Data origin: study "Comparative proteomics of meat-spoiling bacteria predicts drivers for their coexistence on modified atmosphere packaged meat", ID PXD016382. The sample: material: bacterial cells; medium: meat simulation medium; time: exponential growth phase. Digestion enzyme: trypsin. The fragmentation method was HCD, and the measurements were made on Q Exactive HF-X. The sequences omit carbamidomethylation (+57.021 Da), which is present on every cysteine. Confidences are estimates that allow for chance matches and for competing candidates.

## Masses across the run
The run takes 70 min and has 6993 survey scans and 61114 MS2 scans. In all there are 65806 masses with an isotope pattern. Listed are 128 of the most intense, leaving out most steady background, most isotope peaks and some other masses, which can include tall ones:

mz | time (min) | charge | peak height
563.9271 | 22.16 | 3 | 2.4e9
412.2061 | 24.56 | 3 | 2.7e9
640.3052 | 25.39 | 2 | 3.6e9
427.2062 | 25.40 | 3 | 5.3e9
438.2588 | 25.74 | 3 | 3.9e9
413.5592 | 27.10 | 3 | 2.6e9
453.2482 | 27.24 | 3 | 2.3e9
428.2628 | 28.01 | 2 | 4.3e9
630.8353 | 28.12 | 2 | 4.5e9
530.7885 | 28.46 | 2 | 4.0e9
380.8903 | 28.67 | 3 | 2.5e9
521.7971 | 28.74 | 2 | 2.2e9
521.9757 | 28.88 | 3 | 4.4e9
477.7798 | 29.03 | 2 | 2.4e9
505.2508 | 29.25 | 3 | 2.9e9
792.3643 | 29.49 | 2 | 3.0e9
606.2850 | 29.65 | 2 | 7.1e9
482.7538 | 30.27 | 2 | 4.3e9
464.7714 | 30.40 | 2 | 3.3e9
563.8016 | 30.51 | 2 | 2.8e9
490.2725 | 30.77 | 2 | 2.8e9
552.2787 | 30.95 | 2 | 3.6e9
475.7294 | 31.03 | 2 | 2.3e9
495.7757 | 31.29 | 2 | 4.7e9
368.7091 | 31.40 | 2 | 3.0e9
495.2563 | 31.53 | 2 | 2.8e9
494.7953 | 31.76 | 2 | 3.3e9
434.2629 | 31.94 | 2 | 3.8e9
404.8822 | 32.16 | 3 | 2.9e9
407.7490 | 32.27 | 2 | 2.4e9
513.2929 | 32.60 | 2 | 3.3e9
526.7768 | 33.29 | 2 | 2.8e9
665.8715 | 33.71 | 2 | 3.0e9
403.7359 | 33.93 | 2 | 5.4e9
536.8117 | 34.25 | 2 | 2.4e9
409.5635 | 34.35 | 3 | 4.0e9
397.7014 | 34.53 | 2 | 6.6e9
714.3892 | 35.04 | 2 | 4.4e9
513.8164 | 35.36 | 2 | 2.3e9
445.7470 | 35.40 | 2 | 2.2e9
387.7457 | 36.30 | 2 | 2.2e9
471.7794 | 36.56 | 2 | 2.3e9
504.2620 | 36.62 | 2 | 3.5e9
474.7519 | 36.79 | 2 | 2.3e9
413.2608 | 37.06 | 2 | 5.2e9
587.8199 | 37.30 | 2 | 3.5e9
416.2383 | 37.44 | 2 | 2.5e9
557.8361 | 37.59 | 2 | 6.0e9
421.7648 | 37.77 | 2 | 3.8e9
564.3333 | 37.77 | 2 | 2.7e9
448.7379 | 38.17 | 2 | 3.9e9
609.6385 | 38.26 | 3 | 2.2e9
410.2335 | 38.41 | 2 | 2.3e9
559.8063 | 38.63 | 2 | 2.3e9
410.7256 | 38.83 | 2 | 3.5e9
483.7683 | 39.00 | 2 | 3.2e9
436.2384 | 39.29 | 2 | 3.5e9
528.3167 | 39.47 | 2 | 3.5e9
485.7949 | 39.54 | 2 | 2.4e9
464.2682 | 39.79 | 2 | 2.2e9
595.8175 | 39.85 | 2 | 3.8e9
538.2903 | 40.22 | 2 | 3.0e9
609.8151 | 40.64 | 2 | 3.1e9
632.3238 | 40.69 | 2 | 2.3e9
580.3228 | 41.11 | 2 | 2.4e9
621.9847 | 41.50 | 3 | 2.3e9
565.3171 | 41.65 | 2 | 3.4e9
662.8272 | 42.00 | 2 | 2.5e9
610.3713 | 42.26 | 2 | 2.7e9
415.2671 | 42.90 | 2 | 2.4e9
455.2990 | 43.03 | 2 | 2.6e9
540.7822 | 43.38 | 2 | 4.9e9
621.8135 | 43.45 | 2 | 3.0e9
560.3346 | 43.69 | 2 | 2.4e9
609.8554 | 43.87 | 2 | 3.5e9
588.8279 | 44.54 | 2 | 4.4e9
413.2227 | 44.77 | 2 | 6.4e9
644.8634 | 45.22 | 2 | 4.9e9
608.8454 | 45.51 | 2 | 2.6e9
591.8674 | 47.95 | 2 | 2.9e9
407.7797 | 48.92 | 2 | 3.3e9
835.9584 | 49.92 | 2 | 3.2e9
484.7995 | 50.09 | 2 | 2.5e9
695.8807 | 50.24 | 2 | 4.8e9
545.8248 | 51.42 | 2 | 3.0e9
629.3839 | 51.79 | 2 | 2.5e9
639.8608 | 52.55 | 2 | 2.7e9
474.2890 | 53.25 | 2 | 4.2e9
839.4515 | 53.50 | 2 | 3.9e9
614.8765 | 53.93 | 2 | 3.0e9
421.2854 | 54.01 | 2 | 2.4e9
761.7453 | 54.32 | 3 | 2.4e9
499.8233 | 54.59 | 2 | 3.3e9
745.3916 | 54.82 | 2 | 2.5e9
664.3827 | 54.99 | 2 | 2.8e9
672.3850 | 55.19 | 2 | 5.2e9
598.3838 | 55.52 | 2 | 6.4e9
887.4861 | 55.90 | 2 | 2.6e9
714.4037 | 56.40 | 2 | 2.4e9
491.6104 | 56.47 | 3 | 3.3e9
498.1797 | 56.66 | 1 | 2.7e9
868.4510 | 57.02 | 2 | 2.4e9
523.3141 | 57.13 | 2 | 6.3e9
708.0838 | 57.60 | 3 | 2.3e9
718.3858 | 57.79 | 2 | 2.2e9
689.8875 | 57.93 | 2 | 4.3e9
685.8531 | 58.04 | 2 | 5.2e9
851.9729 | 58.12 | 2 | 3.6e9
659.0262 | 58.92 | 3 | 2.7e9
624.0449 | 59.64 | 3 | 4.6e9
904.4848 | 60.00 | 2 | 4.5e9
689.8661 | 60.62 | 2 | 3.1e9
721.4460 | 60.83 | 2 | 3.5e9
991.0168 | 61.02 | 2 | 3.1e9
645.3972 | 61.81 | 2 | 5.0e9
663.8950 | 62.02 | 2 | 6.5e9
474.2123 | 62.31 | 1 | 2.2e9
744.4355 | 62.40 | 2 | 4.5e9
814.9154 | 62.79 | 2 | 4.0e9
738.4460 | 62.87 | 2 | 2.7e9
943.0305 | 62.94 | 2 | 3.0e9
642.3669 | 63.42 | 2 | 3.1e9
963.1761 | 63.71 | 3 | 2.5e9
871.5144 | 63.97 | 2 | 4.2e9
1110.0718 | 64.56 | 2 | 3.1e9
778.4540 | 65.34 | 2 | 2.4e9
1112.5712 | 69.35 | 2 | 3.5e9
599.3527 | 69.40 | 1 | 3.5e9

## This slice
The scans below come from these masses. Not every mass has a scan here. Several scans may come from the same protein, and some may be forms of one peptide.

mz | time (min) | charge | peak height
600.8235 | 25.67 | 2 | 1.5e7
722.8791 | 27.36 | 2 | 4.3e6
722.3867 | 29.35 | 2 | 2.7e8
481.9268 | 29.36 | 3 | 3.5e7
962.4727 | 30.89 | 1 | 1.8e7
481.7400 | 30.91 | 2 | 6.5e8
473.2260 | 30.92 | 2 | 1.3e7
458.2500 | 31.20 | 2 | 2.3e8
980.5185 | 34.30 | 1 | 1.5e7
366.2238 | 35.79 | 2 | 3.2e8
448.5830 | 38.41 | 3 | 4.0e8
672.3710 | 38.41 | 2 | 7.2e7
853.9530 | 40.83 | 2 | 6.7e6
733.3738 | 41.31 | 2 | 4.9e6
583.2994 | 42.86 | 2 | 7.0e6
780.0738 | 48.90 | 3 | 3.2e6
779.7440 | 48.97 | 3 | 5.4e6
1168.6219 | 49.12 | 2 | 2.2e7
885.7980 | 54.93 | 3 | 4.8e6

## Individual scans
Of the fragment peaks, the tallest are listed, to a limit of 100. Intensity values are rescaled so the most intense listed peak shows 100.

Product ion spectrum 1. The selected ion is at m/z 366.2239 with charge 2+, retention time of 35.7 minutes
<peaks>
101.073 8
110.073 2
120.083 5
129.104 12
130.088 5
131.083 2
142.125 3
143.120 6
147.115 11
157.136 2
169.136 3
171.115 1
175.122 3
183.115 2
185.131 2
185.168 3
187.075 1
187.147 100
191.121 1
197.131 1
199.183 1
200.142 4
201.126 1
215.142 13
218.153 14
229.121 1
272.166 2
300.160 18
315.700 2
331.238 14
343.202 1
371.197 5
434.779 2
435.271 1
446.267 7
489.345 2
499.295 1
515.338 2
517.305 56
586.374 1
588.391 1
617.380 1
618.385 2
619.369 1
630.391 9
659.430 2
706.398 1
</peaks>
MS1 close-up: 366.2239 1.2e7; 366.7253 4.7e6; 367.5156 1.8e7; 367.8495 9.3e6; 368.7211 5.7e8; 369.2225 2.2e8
Best hit: TLADLAK, about even, 50%; alternatively TIADLAK, about even, 50%
The sequence fits with Ile and with Leu.
Fragment ions (best match): a_2 = 187.15; y_5 = 517.31; internal-LAD = 300.16; y_2 = 218.15; y_3 = 331.24; b_2 = 215.14; y_1-H2O = 129.10; y_1 = 147.12; y_6 = 630.39; y_4 = 446.27; internal-ADLA = 371.20; y_1-NH3 = 130.09; y_2-H2O = 200.14; internal-LA = 185.13; internal-LA-CO = 157.14; y_6++ = 315.70; b_2-H2O = 197.13; y_5-H2O = 499.30; internal-AD = 187.08; internal-DL = 229.12; y_2-NH3 = 201.13

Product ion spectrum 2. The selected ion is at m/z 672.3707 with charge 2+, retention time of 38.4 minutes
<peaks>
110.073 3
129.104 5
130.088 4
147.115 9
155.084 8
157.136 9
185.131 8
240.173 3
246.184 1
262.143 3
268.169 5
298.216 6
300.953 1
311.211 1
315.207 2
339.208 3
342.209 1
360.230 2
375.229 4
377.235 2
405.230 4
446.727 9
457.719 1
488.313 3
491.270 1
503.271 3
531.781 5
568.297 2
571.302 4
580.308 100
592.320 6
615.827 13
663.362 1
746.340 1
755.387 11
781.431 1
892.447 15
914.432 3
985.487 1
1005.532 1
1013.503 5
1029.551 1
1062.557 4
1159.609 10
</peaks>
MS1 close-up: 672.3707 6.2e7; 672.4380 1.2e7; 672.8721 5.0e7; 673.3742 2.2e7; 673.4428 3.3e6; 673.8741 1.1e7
Best hit: IAPGIHYTMGGVK, almost certain, 99%
Fragment ions: y_11++ = 580.31; y_8 = 892.45; y_12++ = 615.83; y_7 = 755.39; y_11 = 1159.61; y_1 = 147.12; a_2 = 157.14; y_8++ = 446.73; internal-PG = 155.08; b_2 = 185.13; y_6 = 592.32; y_1-H2O = 129.10; y_10++ = 531.78; internal-PGI = 268.17; internal-PGIH = 405.23; y_1-NH3 = 130.09; y_11-H2O++ = 571.30; y_10 = 1062.56; y_9++ = 503.27; b_4 = 339.21; immonium H = 110.07; internal-PGIHY = 568.30; y_4 = 360.23; y_9 = 1005.53; a_4 = 311.21; y_5 = 491.27; y_2 = 246.18; parent-H2O++ = 663.36

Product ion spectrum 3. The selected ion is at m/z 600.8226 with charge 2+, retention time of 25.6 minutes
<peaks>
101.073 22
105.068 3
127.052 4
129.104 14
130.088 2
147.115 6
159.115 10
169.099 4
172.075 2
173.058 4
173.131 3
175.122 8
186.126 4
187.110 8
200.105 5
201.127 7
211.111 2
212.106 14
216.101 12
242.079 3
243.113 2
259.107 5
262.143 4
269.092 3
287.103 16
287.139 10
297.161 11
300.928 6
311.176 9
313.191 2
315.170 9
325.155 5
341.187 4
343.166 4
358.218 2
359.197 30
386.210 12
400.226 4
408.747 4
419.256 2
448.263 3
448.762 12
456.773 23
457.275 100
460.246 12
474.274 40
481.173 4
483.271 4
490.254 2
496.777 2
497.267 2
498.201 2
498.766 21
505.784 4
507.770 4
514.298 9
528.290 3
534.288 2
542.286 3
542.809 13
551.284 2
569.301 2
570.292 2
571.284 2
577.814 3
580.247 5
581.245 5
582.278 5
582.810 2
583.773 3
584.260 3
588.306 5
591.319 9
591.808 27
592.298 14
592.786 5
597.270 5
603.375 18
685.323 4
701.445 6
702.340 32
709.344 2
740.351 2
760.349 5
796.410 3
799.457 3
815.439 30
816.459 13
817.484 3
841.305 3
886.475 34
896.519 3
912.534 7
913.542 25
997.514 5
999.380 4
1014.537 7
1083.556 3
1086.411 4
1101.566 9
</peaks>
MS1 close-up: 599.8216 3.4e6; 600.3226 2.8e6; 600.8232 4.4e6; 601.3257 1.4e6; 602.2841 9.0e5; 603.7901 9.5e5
Best hit: VSQAINQTPDK, almost certain, 99%
Fragment ions: y_8 = 886.48; y_3 = 359.20; y_7 = 815.44; immonium Q = 101.07; y_9-H2O++ = 498.77; y_1-H2O = 129.10; b_4 = 386.21; y_4 = 460.25; b_3-H2O = 297.16; internal-SQA = 287.14; a_2 = 159.12; y_10 = 1101.57; b_3 = 315.17; b_2 = 187.11; y_9 = 1014.54; y_1 = 147.12; y_9-NH3 = 997.51; y_5 = 588.31; y_6-NH3++ = 343.17; y_9++ = 507.77; internal-SQAI = 400.23; b_2-H2O = 169.10; y_2 = 262.14; y_6-NH3 = 685.32; y_3-H2O = 341.19; y_10-H2O = 1083.56; y_10-H2O++ = 542.29; y_5-H2O = 570.29; y_10++ = 551.28; y_5-NH3 = 571.28; y_1-NH3 = 130.09; internal-QAI = 313.19

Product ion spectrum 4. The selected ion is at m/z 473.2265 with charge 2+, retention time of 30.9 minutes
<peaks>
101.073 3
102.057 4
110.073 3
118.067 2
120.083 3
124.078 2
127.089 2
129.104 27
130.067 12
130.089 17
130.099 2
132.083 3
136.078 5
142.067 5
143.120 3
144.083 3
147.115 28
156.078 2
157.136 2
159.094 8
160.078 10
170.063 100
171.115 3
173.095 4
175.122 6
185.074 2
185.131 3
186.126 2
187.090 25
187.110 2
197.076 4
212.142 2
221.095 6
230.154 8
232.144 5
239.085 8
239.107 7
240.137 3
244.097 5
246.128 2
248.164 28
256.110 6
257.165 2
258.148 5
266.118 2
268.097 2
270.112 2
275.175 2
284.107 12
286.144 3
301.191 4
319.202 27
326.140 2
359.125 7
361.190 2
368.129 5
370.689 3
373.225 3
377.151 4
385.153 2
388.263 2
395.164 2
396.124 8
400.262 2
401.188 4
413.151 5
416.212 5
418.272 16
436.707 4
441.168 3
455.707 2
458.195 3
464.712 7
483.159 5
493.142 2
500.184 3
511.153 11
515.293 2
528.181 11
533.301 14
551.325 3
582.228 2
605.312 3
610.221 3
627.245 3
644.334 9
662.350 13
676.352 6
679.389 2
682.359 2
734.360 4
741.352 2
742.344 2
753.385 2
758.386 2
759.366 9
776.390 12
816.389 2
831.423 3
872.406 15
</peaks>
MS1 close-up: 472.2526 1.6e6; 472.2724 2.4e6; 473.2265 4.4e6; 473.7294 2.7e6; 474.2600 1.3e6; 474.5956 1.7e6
Best hit: WN(-nh3)EDVATK, more likely than not, 75%; alternatively other, less likely, 25%
Fragment ions: y_2 = 248.16; y_1 = 147.12; y_3 = 319.20; y_1-H2O = 129.10; y_1-NH3 = 130.09; y_4 = 418.27; y_5 = 533.30; y_6 = 662.35; b_2 = 284.11; b_4 = 528.18; b_4-NH3 = 511.15; y_6-H2O = 644.33; y_7 = 759.37; immonium W = 159.09; b_3-NH3 = 396.12; y_2-H2O = 230.15; parent-NH3++ = 464.71; a_2 = 256.11; b_3 = 413.15; y_5-H2O++ = 258.15; y_3-H2O = 301.19; immonium E = 102.06; b_5 = 627.25; a_4 = 500.18; b_5-NH3 = 610.22; internal-DVA = 286.14; internal-N(-nh3)EDV = 441.17; y_7-H2O = 741.35; y_7-NH3 = 742.34; y_4-H2O = 400.26; a_3 = 385.15; y_5-H2O = 515.29

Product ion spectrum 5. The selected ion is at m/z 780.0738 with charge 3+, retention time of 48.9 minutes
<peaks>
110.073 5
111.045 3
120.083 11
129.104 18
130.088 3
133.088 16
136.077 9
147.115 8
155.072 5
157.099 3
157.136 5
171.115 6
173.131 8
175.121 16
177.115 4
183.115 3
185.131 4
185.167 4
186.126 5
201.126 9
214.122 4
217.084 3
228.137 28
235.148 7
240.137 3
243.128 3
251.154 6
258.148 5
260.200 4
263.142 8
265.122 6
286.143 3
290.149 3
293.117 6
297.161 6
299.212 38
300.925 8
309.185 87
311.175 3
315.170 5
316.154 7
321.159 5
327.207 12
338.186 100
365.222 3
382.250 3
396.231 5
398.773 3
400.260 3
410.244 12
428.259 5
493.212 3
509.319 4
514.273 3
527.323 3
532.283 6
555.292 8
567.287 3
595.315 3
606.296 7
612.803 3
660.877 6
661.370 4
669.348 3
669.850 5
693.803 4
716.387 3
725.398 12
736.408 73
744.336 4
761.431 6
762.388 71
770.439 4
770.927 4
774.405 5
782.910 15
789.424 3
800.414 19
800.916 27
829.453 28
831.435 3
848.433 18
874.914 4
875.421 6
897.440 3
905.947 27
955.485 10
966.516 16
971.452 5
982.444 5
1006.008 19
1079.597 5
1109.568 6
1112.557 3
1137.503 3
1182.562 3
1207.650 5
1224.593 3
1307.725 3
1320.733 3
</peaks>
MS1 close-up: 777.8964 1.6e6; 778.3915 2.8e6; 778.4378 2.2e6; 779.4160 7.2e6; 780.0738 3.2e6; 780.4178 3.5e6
Best hit: LGGVTVDMN(deam)EIQIHPTVQQEK as its M+1 isotope, highly likely, 90%
Fragment ions: a_4 = 299.21; b_3 = 228.14; y_7 = 829.45; y_15++ = 905.95; y_17++ = 1006.01; y_1-H2O = 129.10; y_14++ = 848.43; y_8 = 966.52; y_13++ = 782.91; b_4 = 327.21; y_12++ = 725.40; b_5-H2O = 410.24; y_16++ = 955.49; y_1 = 147.12; internal-TVD = 316.15; b_2 = 171.12; y_11++ = 660.88; y_4 = 532.28; y_2-H2O = 258.15; immonium H = 110.07; b_5 = 428.26; y_13-NH3++ = 774.41; y_10 = 1207.65; internal-GGVT = 315.17; y_9 = 1079.60; b_6-H2O = 509.32; internal-GGV = 214.12; a_5 = 400.26; y_15-NH3++ = 897.44; y_12-H2O++ = 716.39; y_11 = 1320.73; y_1-NH3 = 130.09; y_20++ = 1112.56; b_6 = 527.32; y_4-H2O = 514.27

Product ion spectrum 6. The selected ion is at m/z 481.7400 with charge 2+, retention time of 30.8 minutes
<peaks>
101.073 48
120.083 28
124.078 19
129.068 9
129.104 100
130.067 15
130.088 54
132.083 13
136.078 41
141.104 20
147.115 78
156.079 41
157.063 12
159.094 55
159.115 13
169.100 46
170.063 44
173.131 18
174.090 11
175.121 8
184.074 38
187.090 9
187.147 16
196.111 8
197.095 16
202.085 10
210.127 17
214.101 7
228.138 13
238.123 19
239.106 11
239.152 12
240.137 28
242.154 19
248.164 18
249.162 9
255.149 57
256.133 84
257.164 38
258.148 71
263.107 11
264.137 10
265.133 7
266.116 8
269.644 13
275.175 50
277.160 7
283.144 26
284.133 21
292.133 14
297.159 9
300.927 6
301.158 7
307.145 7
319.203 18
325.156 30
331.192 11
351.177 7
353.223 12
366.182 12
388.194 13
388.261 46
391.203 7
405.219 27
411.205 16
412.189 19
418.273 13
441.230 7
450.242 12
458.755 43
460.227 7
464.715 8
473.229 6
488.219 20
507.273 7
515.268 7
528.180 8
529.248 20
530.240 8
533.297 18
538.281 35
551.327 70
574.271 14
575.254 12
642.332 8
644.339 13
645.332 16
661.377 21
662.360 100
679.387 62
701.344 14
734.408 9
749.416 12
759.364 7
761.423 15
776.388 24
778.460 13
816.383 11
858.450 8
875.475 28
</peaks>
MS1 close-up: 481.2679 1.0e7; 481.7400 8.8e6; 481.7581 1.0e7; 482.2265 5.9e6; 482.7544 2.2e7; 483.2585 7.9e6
Best hit: WNEDVATK, almost certain, 99%
Fragment ions: y_1-H2O = 129.10; y_1 = 147.12; y_5-H2O++ = 258.15; immonium W = 159.09; y_1-NH3 = 130.09; y_7 = 776.39; y_2 = 248.16; y_3 = 319.20; y_5 = 533.30; y_4 = 418.27; y_6-H2O = 644.34; b_4-NH3 = 528.18; y_7-NH3 = 759.36; parent-NH3++ = 473.23

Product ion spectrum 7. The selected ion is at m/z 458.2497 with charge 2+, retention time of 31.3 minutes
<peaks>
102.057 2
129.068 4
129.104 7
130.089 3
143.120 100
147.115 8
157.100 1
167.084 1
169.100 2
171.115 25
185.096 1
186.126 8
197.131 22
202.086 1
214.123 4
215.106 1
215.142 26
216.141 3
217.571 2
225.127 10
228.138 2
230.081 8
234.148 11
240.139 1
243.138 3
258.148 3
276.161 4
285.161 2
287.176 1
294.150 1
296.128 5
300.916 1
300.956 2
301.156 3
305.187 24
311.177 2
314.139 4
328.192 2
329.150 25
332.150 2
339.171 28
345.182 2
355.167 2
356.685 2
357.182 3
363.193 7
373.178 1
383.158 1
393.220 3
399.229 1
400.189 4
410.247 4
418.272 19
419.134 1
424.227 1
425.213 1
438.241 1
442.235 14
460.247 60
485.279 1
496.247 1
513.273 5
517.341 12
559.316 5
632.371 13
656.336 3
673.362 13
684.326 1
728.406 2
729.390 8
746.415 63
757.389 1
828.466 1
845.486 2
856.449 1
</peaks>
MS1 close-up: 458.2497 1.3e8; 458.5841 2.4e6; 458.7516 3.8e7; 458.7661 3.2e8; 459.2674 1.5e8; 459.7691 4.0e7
Best hit: EINVPSEK, almost certain, 99%
Fragment ions: y_4 = 460.25; b_3-H2O = 339.17; a_2 = 215.14; y_4-H2O = 442.24; y_6 = 673.36; b_2-H2O = 225.13; y_1 = 147.12; y_3 = 363.19; y_1-H2O = 129.10; internal-PSE-H2O = 296.13; y_5 = 559.32; internal-PSE = 314.14; y_2 = 276.16; y_1-NH3 = 130.09; y_2-H2O = 258.15; b_2 = 243.14; b_3 = 357.18; y_6-NH3 = 656.34; y_3-H2O = 345.18; a_1 = 102.06; internal-NVP = 311.18; b_4-H2O = 438.24
Further peaks fit a co-eluting peptide: AVNDVIASK, 2+, precursor 458.77. Ions: b_2 = 171.12; y_2 = 234.15; b_3 = 285.16; y_3 = 305.19; b_4 = 400.19; y_4 = 418.27; y_5 = 517.34; y_6 = 632.37; y_7 = 746.42; y_8 = 845.49

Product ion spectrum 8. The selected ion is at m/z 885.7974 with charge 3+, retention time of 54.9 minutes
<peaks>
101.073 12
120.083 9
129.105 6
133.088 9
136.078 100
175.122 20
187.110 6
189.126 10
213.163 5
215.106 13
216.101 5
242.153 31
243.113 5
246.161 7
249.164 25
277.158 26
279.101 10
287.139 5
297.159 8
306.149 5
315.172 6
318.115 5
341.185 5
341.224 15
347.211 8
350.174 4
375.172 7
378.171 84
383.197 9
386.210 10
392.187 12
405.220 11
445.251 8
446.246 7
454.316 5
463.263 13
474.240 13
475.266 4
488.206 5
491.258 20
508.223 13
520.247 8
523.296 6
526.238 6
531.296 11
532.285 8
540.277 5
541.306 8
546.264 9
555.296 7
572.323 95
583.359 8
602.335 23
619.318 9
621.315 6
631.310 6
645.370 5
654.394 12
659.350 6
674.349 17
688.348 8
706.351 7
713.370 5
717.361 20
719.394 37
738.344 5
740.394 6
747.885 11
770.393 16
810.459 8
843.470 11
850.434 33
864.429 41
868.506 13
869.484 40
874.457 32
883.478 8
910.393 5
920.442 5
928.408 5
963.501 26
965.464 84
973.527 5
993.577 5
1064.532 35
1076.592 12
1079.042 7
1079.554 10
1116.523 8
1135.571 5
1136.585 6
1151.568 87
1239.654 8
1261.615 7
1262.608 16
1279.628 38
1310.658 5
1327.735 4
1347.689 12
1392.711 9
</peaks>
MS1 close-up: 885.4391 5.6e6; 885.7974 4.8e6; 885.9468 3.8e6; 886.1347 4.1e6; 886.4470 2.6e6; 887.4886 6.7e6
Compared with scan 3, this peptide measures about 1454.74 Da heavier. The peaks in common include that scan's b_2, b_3 and b_4.
Best hit: VSQAINQTPDKYAYLVFDAGVAER, almost certain, 99%
Fragment ions: immonium Y = 136.08; y_8 = 864.43; y_15-NH3++ = 850.43; y_9 = 963.50; y_6 = 602.34; y_7 = 717.36; y_1 = 175.12; y_10 = 1076.59; immonium Q = 101.07; y_5 = 531.30; b_4 = 386.21; immonium F = 120.08; y_11 = 1239.65; b_3-H2O = 297.16; y_19++ = 1079.04; internal-YLVF = 523.30; b_3 = 315.17; b_2 = 187.11; internal-PDK = 341.19; y_2-NH3 = 287.14; y_7-H2O++ = 350.17

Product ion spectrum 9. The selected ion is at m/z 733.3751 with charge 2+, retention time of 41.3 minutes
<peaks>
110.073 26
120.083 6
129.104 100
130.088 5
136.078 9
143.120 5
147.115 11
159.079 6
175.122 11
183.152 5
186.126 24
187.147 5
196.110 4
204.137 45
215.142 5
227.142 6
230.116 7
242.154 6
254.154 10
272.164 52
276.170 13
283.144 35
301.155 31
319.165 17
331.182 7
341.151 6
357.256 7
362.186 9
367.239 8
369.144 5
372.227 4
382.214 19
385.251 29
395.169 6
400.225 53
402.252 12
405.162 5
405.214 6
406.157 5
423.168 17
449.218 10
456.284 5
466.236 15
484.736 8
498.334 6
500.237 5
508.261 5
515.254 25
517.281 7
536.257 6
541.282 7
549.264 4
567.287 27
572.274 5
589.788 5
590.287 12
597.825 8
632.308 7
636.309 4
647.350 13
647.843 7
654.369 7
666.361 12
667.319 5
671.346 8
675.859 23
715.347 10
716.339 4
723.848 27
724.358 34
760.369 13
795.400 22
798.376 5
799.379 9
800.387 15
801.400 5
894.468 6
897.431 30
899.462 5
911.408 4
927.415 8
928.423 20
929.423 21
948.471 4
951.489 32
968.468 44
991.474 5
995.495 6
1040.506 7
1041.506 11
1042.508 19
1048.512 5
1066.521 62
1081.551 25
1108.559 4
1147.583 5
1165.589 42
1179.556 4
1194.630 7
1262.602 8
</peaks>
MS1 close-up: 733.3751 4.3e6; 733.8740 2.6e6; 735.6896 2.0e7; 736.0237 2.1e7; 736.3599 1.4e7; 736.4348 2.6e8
Best hit: DGKVN(deam)GVEVTFDGK, almost certain, 99%
Fragment ions: y_1-H2O = 129.10; y_10 = 1066.52; b_4 = 400.23; y_2 = 204.14; y_11 = 1165.59; b_3-H2O = 283.14; y_9 = 951.49; b_3 = 301.16; y_5 = 567.29; b_5 = 515.25; y_2-H2O = 186.13; y_13++ = 675.86; y_7 = 795.40; b_4-H2O = 382.21; y_3 = 319.17; y_4 = 466.24; b_8 = 800.39; y_12++ = 647.35; y_6 = 666.36; y_1 = 147.12; b_7 = 671.35; b_12 = 1262.60; immonium F = 120.08; y_8 = 894.47; b_11 = 1147.58; b_9 = 899.46; b_6 = 572.27; y_1-NH3 = 130.09; y_10-H2O = 1048.51; a_4 = 372.23

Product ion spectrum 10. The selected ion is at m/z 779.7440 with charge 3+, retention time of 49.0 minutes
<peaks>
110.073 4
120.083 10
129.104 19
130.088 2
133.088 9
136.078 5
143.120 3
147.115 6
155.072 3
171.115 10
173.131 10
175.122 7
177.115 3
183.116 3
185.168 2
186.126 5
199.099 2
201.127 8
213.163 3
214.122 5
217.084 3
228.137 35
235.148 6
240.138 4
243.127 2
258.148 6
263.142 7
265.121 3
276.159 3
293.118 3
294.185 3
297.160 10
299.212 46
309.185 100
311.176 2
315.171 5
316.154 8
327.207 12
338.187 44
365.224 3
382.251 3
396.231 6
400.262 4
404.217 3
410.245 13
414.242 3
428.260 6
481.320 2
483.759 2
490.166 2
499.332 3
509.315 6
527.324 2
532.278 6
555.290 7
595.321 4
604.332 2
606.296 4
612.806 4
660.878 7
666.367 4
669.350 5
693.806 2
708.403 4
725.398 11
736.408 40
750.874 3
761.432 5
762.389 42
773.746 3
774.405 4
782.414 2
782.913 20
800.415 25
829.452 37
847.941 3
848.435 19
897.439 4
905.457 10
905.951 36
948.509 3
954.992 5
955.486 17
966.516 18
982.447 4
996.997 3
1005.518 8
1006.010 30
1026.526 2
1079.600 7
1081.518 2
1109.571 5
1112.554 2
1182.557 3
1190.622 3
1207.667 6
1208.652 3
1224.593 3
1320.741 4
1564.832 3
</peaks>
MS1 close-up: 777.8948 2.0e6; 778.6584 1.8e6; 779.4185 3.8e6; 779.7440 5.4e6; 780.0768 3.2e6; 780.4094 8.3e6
Best hit: LGGVTVDMN(deam)EIQIHPTVQQEK, almost certain, 99%
Fragment ions: a_4 = 299.21; y_7 = 829.45; y_15++ = 905.95; b_3 = 228.14; y_17++ = 1006.01; y_13++ = 782.91; y_1-H2O = 129.10; y_14++ = 848.44; y_8 = 966.52; y_16++ = 955.49; b_5-H2O = 410.25; b_4 = 327.21; y_12++ = 725.40; b_2 = 171.12; internal-TVD = 316.15; y_11++ = 660.88; y_9 = 1079.60; b_5 = 428.26; y_2-H2O = 258.15; y_10 = 1207.67; b_6-H2O = 509.32; y_4 = 532.28; y_1 = 147.12; internal-GGVT = 315.17; internal-GGV = 214.12; y_10-H2O++ = 595.32; immonium H = 110.07; a_5 = 400.26; y_13-NH3++ = 774.41; y_11 = 1320.74; y_15-NH3++ = 897.44; y_8-H2O = 948.51; y_3 = 404.22; a_2 = 143.12; y_10-NH3 = 1190.62; y_2 = 276.16; y_17-H2O++ = 997.00; a_6 = 499.33; parent-H2O+++ = 773.75; y_13 = 1564.83; y_20++ = 1112.55; y_1-NH3 = 130.09; b_6 = 527.32; y_8++ = 483.76; y_10++ = 604.33

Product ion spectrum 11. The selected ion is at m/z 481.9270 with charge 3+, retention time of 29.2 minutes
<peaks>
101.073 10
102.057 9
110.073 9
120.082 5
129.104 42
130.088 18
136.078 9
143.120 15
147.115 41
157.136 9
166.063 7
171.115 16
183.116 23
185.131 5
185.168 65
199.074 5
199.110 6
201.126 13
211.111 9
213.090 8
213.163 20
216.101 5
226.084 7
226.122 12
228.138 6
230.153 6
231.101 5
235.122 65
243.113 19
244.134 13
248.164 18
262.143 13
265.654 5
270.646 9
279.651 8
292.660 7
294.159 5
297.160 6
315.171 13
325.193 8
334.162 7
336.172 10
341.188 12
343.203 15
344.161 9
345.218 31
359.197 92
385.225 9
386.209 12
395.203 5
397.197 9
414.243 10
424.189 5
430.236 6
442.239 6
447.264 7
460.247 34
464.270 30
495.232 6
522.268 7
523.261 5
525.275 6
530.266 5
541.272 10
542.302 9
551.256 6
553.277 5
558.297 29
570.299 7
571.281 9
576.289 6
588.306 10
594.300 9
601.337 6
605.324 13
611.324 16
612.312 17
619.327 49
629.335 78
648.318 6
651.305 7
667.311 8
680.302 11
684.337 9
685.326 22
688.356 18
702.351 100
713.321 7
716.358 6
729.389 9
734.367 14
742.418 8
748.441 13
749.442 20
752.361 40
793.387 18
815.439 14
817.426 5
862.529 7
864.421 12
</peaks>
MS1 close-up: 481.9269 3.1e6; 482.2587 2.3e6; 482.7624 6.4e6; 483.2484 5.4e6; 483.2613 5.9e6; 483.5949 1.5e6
Compared with scan 3, this peptide measures about 243.13 Da heavier. Recurring here: scan 3's y_1, y_2, y_3, y_4, y_5 and y_7. Shifted by that mass: scan 3's b_2 to 430.24 (b_4 here), b_3 to 558.30 (b_5 here), b_4 to 629.34 (b_6 here).
Best hit: DKVSQAINQTPDK, almost certain, 99%
Fragment ions: y_6 = 702.35; y_3 = 359.20; b_6 = 629.34; y_1-H2O = 129.10; y_1 = 147.12; y_4 = 460.25; b_5 = 558.30; y_6-NH3 = 685.33; y_1-NH3 = 130.09; b_6-NH3 = 612.31; b_6-H2O = 611.32; b_3 = 343.20; y_7 = 815.44; b_2 = 244.13; b_6++ = 315.17; y_2 = 262.14; y_3-H2O = 341.19; internal-VSQA = 386.21; b_2-H2O = 226.12; y_5 = 588.31; b_5-NH3 = 541.27; immonium Q = 101.07; y_6-H2O = 684.34; internal-NQT = 344.16; b_5-H2O++ = 270.65; y_5-NH3 = 571.28; b_5++ = 279.65; b_7 = 742.42; b_3-H2O = 325.19; y_5-H2O = 570.30; y_4-H2O = 442.24; a_6 = 601.34; b_4 = 430.24

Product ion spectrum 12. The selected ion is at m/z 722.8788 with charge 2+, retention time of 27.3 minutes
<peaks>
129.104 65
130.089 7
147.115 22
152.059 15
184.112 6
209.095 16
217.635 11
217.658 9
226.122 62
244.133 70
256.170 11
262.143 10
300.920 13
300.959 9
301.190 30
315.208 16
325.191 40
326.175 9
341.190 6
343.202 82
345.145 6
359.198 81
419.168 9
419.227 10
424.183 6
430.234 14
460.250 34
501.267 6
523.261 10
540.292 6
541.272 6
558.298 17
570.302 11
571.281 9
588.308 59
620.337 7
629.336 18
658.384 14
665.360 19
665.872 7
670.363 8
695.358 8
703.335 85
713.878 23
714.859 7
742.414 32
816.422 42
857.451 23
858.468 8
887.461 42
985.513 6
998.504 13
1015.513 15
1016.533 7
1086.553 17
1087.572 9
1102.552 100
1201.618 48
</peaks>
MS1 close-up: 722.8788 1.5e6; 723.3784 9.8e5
Compared with scan 11, the neutral mass is about 0.98 Da heavier. The peaks in common include that scan's b_5, b_6, b_7, y_1, y_2, y_3, y_4 and y_5. Shifted by that mass: that scan's y_6 to 703.34, y_7 to 816.42.
Best hit: DKVSQAIN(deam)QTPDK, almost certain, 99%
Fragment ions: y_10 = 1102.55; y_6 = 703.34; b_3 = 343.20; y_3 = 359.20; b_2 = 244.13; y_1-H2O = 129.10; b_2-H2O = 226.12; y_5 = 588.31; y_11 = 1201.62; y_8 = 887.46; y_7 = 816.42; b_3-H2O = 325.19; y_4 = 460.25; b_7 = 742.41; parent-H2O++ = 713.88; b_8 = 857.45; y_1 = 147.12; y_12++ = 665.36; b_6 = 629.34; b_5 = 558.30; b_10 = 1086.55; a_3 = 315.21; y_9 = 1015.51; b_4 = 430.23; y_9-NH3 = 998.50; y_5-H2O = 570.30; y_2 = 262.14; b_3-NH3 = 326.18; y_5-NH3 = 571.28; y_1-NH3 = 130.09; b_5-NH3 = 541.27; y_3-H2O = 341.19; internal-N(deam)QT = 345.15; b_9 = 985.51; b_5-H2O = 540.29

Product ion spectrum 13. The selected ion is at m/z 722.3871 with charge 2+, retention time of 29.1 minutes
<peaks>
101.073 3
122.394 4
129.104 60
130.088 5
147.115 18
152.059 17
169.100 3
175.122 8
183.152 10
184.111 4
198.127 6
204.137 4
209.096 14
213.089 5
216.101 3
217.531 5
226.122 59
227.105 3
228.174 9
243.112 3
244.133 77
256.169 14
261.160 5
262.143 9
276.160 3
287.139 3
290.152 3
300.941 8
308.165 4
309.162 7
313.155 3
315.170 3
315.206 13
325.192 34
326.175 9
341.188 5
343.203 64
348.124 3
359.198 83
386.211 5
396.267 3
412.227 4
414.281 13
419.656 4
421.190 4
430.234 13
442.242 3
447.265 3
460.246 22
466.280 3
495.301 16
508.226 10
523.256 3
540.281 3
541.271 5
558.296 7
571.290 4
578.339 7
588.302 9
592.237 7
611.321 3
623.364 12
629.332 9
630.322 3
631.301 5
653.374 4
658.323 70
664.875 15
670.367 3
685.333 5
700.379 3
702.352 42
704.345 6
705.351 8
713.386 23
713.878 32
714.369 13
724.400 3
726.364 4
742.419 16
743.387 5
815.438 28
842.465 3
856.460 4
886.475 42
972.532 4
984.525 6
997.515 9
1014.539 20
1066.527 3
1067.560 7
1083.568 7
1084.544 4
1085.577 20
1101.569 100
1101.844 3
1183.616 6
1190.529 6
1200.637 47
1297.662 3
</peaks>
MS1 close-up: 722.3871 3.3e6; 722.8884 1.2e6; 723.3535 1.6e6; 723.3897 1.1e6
The same neutral mass as scan 11, at another charge and at about the same time. Recurring here: that scan's b_7, y_1, y_2, y_3, y_4, y_5, y_6 and y_7.
Best hit: DKVSQAINQTPDK, almost certain, 99%
Fragment ions: y_10 = 1101.57; y_3 = 359.20; b_2 = 244.13; b_3 = 343.20; y_1-H2O = 129.10; b_2-H2O = 226.12; y_11 = 1200.64; y_6 = 702.35; y_8 = 886.48; b_3-H2O = 325.19; parent-NH3++ = 713.88; y_7 = 815.44; parent-H2O++ = 713.39; y_4 = 460.25; y_9 = 1014.54; b_10 = 1085.58; y_1 = 147.12; b_7 = 742.42; y_12++ = 664.88; a_3 = 315.21; b_4 = 430.23; b_6 = 629.33; b_3-NH3 = 326.18; internal-KV = 228.17; y_9-NH3 = 997.52; y_2 = 262.14; y_5 = 588.30; y_10-H2O = 1083.57; b_10-H2O = 1067.56; b_5 = 558.30; b_9 = 984.53; y_11-NH3 = 1183.62; internal-PD = 213.09; y_1-NH3 = 130.09; y_3-H2O = 341.19; b_5-NH3 = 541.27; internal-VSQA = 386.21; y_10-NH3 = 1084.54; b_8 = 856.46; b_4-H2O = 412.23; b_12 = 1297.66; b_6++ = 315.17; internal-SQ = 216.10; b_6-H2O = 611.32; immonium Q = 101.07; internal-SQA = 287.14; b_2-NH3 = 227.11; b_5-H2O = 540.28; internal-NQ = 243.11

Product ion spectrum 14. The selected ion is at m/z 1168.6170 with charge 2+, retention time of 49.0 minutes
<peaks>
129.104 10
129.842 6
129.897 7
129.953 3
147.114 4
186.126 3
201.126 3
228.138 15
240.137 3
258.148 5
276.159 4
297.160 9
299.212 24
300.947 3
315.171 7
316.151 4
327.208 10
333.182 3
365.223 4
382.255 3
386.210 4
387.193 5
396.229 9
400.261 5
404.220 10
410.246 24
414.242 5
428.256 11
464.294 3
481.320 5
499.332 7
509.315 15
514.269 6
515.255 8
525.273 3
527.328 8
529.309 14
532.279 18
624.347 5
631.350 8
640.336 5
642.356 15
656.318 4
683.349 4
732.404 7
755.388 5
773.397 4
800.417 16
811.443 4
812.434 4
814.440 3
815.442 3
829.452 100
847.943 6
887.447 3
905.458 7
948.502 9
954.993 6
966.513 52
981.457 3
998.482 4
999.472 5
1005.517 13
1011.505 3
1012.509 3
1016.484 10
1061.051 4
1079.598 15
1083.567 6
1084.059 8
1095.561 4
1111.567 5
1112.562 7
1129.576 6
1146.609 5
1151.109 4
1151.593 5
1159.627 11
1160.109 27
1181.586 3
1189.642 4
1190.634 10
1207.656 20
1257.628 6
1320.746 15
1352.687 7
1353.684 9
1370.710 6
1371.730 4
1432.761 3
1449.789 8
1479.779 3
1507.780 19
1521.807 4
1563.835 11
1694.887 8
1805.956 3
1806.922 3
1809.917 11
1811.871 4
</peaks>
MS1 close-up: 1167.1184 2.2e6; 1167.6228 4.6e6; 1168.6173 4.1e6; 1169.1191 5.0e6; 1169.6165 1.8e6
Relative to scan 10, this peptide measures about 0.99 Da lighter. Shared peaks include scan 10's y_2, y_3, y_4, y_7, y_8, y_9, y_10 and y_11. Moved by the same mass, divided by the ion's charge: scan 10's y_13 to 1563.84, y_14++ to 847.94, y_15++ to 905.46, y_16++ to 954.99, y_17++ to 1005.52.
Best hit: LGGVTVDMNEIQIHPTVQQEK, almost certain, 98%
Fragment ions: y_7 = 829.45; y_8 = 966.51; parent-NH3++ = 1160.11; a_4 = 299.21; b_5-H2O = 410.25; y_10 = 1207.66; b_14 = 1507.78; y_4 = 532.28; y_9 = 1079.60; y_11 = 1320.75; b_6-H2O = 509.32; b_3 = 228.14; b_7 = 642.36; y_17++ = 1005.52; y_15 = 1809.92; y_13 = 1563.84; b_5 = 428.26; b_10 = 1016.48; b_4 = 327.21; y_10-NH3 = 1190.63; y_3 = 404.22; y_1-H2O = 129.10; y_8-H2O = 948.50; b_13-NH3 = 1353.68; y_19++ isotope = 1084.06; b_6 = 527.33; y_14 = 1694.89; y_5 = 631.35; y_4-NH3 = 515.26; y_12 = 1449.79; y_15++ = 905.46; y_6 = 732.40; a_6 = 499.33; internal-GGVT = 315.17; y_14++ = 847.94; y_4-H2O = 514.27; b_13 = 1370.71; y_19++ = 1083.57; b_11 = 1129.58; y_16++ = 954.99; b_12 = 1257.63; a_5 = 400.26; y_2-H2O = 258.15; b_7-H2O = 624.35; y_3-NH3 = 387.19; b_8-H2O = 755.39; b_11-H2O = 1111.57; y_2 = 276.16; internal-PTVQQE = 683.35; y_3-H2O = 386.21; b_8 = 773.40; y_10-H2O = 1189.64; b_10-H2O = 998.48; y_7-H2O = 811.44; y_1 = 147.11; b_20++ = 1095.56; y_7-NH3 = 812.43; a_14 = 1479.78; b_9 = 887.45; internal-VT = 201.13; y_12-NH3 = 1432.76

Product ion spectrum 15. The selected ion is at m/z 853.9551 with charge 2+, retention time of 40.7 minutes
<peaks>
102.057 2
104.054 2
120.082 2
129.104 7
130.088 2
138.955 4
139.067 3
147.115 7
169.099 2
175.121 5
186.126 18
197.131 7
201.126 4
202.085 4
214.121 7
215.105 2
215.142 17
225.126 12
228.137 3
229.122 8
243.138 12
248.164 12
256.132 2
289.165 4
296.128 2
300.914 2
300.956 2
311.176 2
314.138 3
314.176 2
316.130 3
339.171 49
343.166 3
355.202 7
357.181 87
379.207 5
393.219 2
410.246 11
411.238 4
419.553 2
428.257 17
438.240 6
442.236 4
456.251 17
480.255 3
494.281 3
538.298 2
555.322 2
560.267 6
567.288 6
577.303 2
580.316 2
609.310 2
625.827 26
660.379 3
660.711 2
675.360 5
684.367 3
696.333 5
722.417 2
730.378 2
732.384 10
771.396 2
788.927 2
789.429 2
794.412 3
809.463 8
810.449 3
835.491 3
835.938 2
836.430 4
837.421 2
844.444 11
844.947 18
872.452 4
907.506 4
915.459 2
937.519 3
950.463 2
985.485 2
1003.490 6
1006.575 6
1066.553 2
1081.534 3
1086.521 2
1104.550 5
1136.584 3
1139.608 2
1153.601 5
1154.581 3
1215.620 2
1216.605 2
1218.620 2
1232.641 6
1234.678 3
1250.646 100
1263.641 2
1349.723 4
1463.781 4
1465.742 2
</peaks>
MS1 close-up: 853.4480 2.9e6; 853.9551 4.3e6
Best hit: EINVPSEKLESTMTK as its M+1 isotope, almost certain, 99%
Fragment ions: y_11 = 1250.65; b_3 = 357.18; b_3-H2O = 339.17; y_11++ = 625.83; parent-H2O++ isotope = 844.95; internal-NV-CO = 186.13; b_4 = 456.25; a_4 = 428.26; a_2 = 215.14; b_2-H2O = 225.13; b_2 = 243.14; y_2 = 248.16; parent-H2O++ = 844.44; y_13++ = 732.38; y_1-H2O = 129.10; y_1 = 147.12; internal-NV = 214.12; internal-VP = 197.13; y_5 = 567.29; y_11-H2O = 1232.64; b_4-H2O = 438.24; y_10 = 1153.60; y_12++ = 675.36; y_3 = 379.21; y_6 = 696.33; y_12 = 1349.72; internal-PSEK = 442.24; y_8 = 937.52; internal-PSEKLE = 684.37; y_4 = 480.26; internal-IN = 228.14; internal-PSE = 314.14; b_14-H2O++ = 771.40; y_14++ isotope = 789.43; y_9 = 1066.55; internal-NVP = 311.18; b_10 = 1139.61; a_1 = 102.06; y_1-NH3 = 130.09; y_14++ = 788.93; y_10++ = 577.30; internal-PSEKL = 555.32; immonium M = 104.05; internal-PSE-H2O = 296.13

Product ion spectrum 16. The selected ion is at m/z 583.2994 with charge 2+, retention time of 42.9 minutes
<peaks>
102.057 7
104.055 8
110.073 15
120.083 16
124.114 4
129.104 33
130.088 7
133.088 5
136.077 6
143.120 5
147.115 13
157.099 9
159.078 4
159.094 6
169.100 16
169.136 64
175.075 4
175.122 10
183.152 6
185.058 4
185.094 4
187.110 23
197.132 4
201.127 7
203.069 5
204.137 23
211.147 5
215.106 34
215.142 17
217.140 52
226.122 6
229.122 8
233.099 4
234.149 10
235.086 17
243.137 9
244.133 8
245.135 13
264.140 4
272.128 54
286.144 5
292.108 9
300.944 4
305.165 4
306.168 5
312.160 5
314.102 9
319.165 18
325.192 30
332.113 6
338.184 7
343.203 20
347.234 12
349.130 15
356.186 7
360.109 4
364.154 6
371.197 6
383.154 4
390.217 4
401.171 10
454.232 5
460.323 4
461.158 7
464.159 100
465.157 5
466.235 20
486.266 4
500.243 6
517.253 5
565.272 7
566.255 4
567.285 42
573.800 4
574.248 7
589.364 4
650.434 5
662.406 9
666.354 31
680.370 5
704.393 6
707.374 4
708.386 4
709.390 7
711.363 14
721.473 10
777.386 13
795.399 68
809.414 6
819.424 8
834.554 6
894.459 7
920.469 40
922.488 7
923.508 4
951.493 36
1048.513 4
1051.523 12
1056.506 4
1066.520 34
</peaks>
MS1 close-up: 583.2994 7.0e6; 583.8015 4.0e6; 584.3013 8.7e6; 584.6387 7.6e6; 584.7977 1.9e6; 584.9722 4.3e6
Against scan 9, this peptide measures about 300.15 Da lighter. The peaks in common include scan 9's y_2, y_3, y_4, y_5, y_6, y_7, y_9 and y_10. Shifted by that mass: that scan's b_5 to 215.11 (b_2 here), b_6 to 272.13 (b_3 here), b_7 to 371.20 (b_4 here), b_8 to 500.24 (b_5 here).
Best hit: VN(deam)GVEVTFDGK, almost certain, 99%
Fragment ions: y_7 = 795.40; b_3 = 272.13; y_5 = 567.29; y_9 = 951.49; y_10 = 1066.52; b_2 = 215.11; y_1-H2O = 129.10; y_6 = 666.35; a_2 = 187.11; y_2 = 204.14; y_4 = 466.24; a_4 = 343.20; y_3 = 319.17; immonium F = 120.08; y_1 = 147.12; y_7-H2O = 777.39; internal-N(deam)GVE = 401.17; a_3 = 244.13; y_1-NH3 = 130.09; immonium E = 102.06; internal-TFD = 364.15; b_5 = 500.24; b_4 = 371.20; internal-GVE = 286.14; y_10-H2O = 1048.51

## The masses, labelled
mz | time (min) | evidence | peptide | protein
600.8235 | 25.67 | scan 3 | VSQAINQTPDK | Flavocytochrome c (A0A5F0MG62)
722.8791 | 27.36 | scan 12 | DKVSQAIN(deam)QTPDK | Flavocytochrome c (A0A5F0MG62)
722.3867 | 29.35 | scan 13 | DKVSQAINQTPDK | Flavocytochrome c (A0A5F0MG62)
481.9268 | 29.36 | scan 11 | DKVSQAINQTPDK | Flavocytochrome c (A0A5F0MG62)
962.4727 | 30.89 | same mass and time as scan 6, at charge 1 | WNEDVATK | Flavocytochrome c (A0A5F0MG62)
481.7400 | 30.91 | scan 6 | WNEDVATK | Flavocytochrome c (A0A5F0MG62)
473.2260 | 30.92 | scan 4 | WN(-nh3)EDVATK (uncertain) | Flavocytochrome c (A0A5F0MG62), if the peptide is right
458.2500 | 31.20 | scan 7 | EINVPSEK | Flavocytochrome c (A0A5F0MG62)
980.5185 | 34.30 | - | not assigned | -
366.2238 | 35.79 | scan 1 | TLADLAK (I or L uncertain) | Flavocytochrome c (A0A5F0MG62)
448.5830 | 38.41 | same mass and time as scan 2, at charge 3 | IAPGIHYTMGGVK | Flavocytochrome c (A0A5F0MG62)
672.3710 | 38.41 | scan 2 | IAPGIHYTMGGVK | Flavocytochrome c (A0A5F0MG62)
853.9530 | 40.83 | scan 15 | EINVPSEKLESTMTK as its M+1 isotope | Flavocytochrome c (A0A5F0MG62)
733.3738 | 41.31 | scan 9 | DGKVN(deam)GVEVTFDGK | Flavocytochrome c (A0A5F0MG62)
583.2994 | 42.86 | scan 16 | VN(deam)GVEVTFDGK | Flavocytochrome c (A0A5F0MG62)
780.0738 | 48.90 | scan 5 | LGGVTVDMN(deam)EIQIHPTVQQEK as its M+1 isotope | Flavocytochrome c (A0A5F0MG62)
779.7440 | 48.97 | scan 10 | LGGVTVDMN(deam)EIQIHPTVQQEK | Flavocytochrome c (A0A5F0MG62)
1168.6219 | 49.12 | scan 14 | LGGVTVDMNEIQIHPTVQQEK | Flavocytochrome c (A0A5F0MG62)
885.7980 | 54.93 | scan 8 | VSQAINQTPDKYAYLVFDAGVAER | Flavocytochrome c (A0A5F0MG62)

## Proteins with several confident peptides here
- Scans 1, 2, 3, 5, 6, 7, 8, 9, 10, 11, 12, 13, 14, 15 and 16: 11 peptides of Flavocytochrome c (CKN69_03050, A0A5F0MG62). These scans cover residues 221-234, 287-307, 338-363, 381-410 and 435-447 of its 508 residues. Scan 4 may belong here too.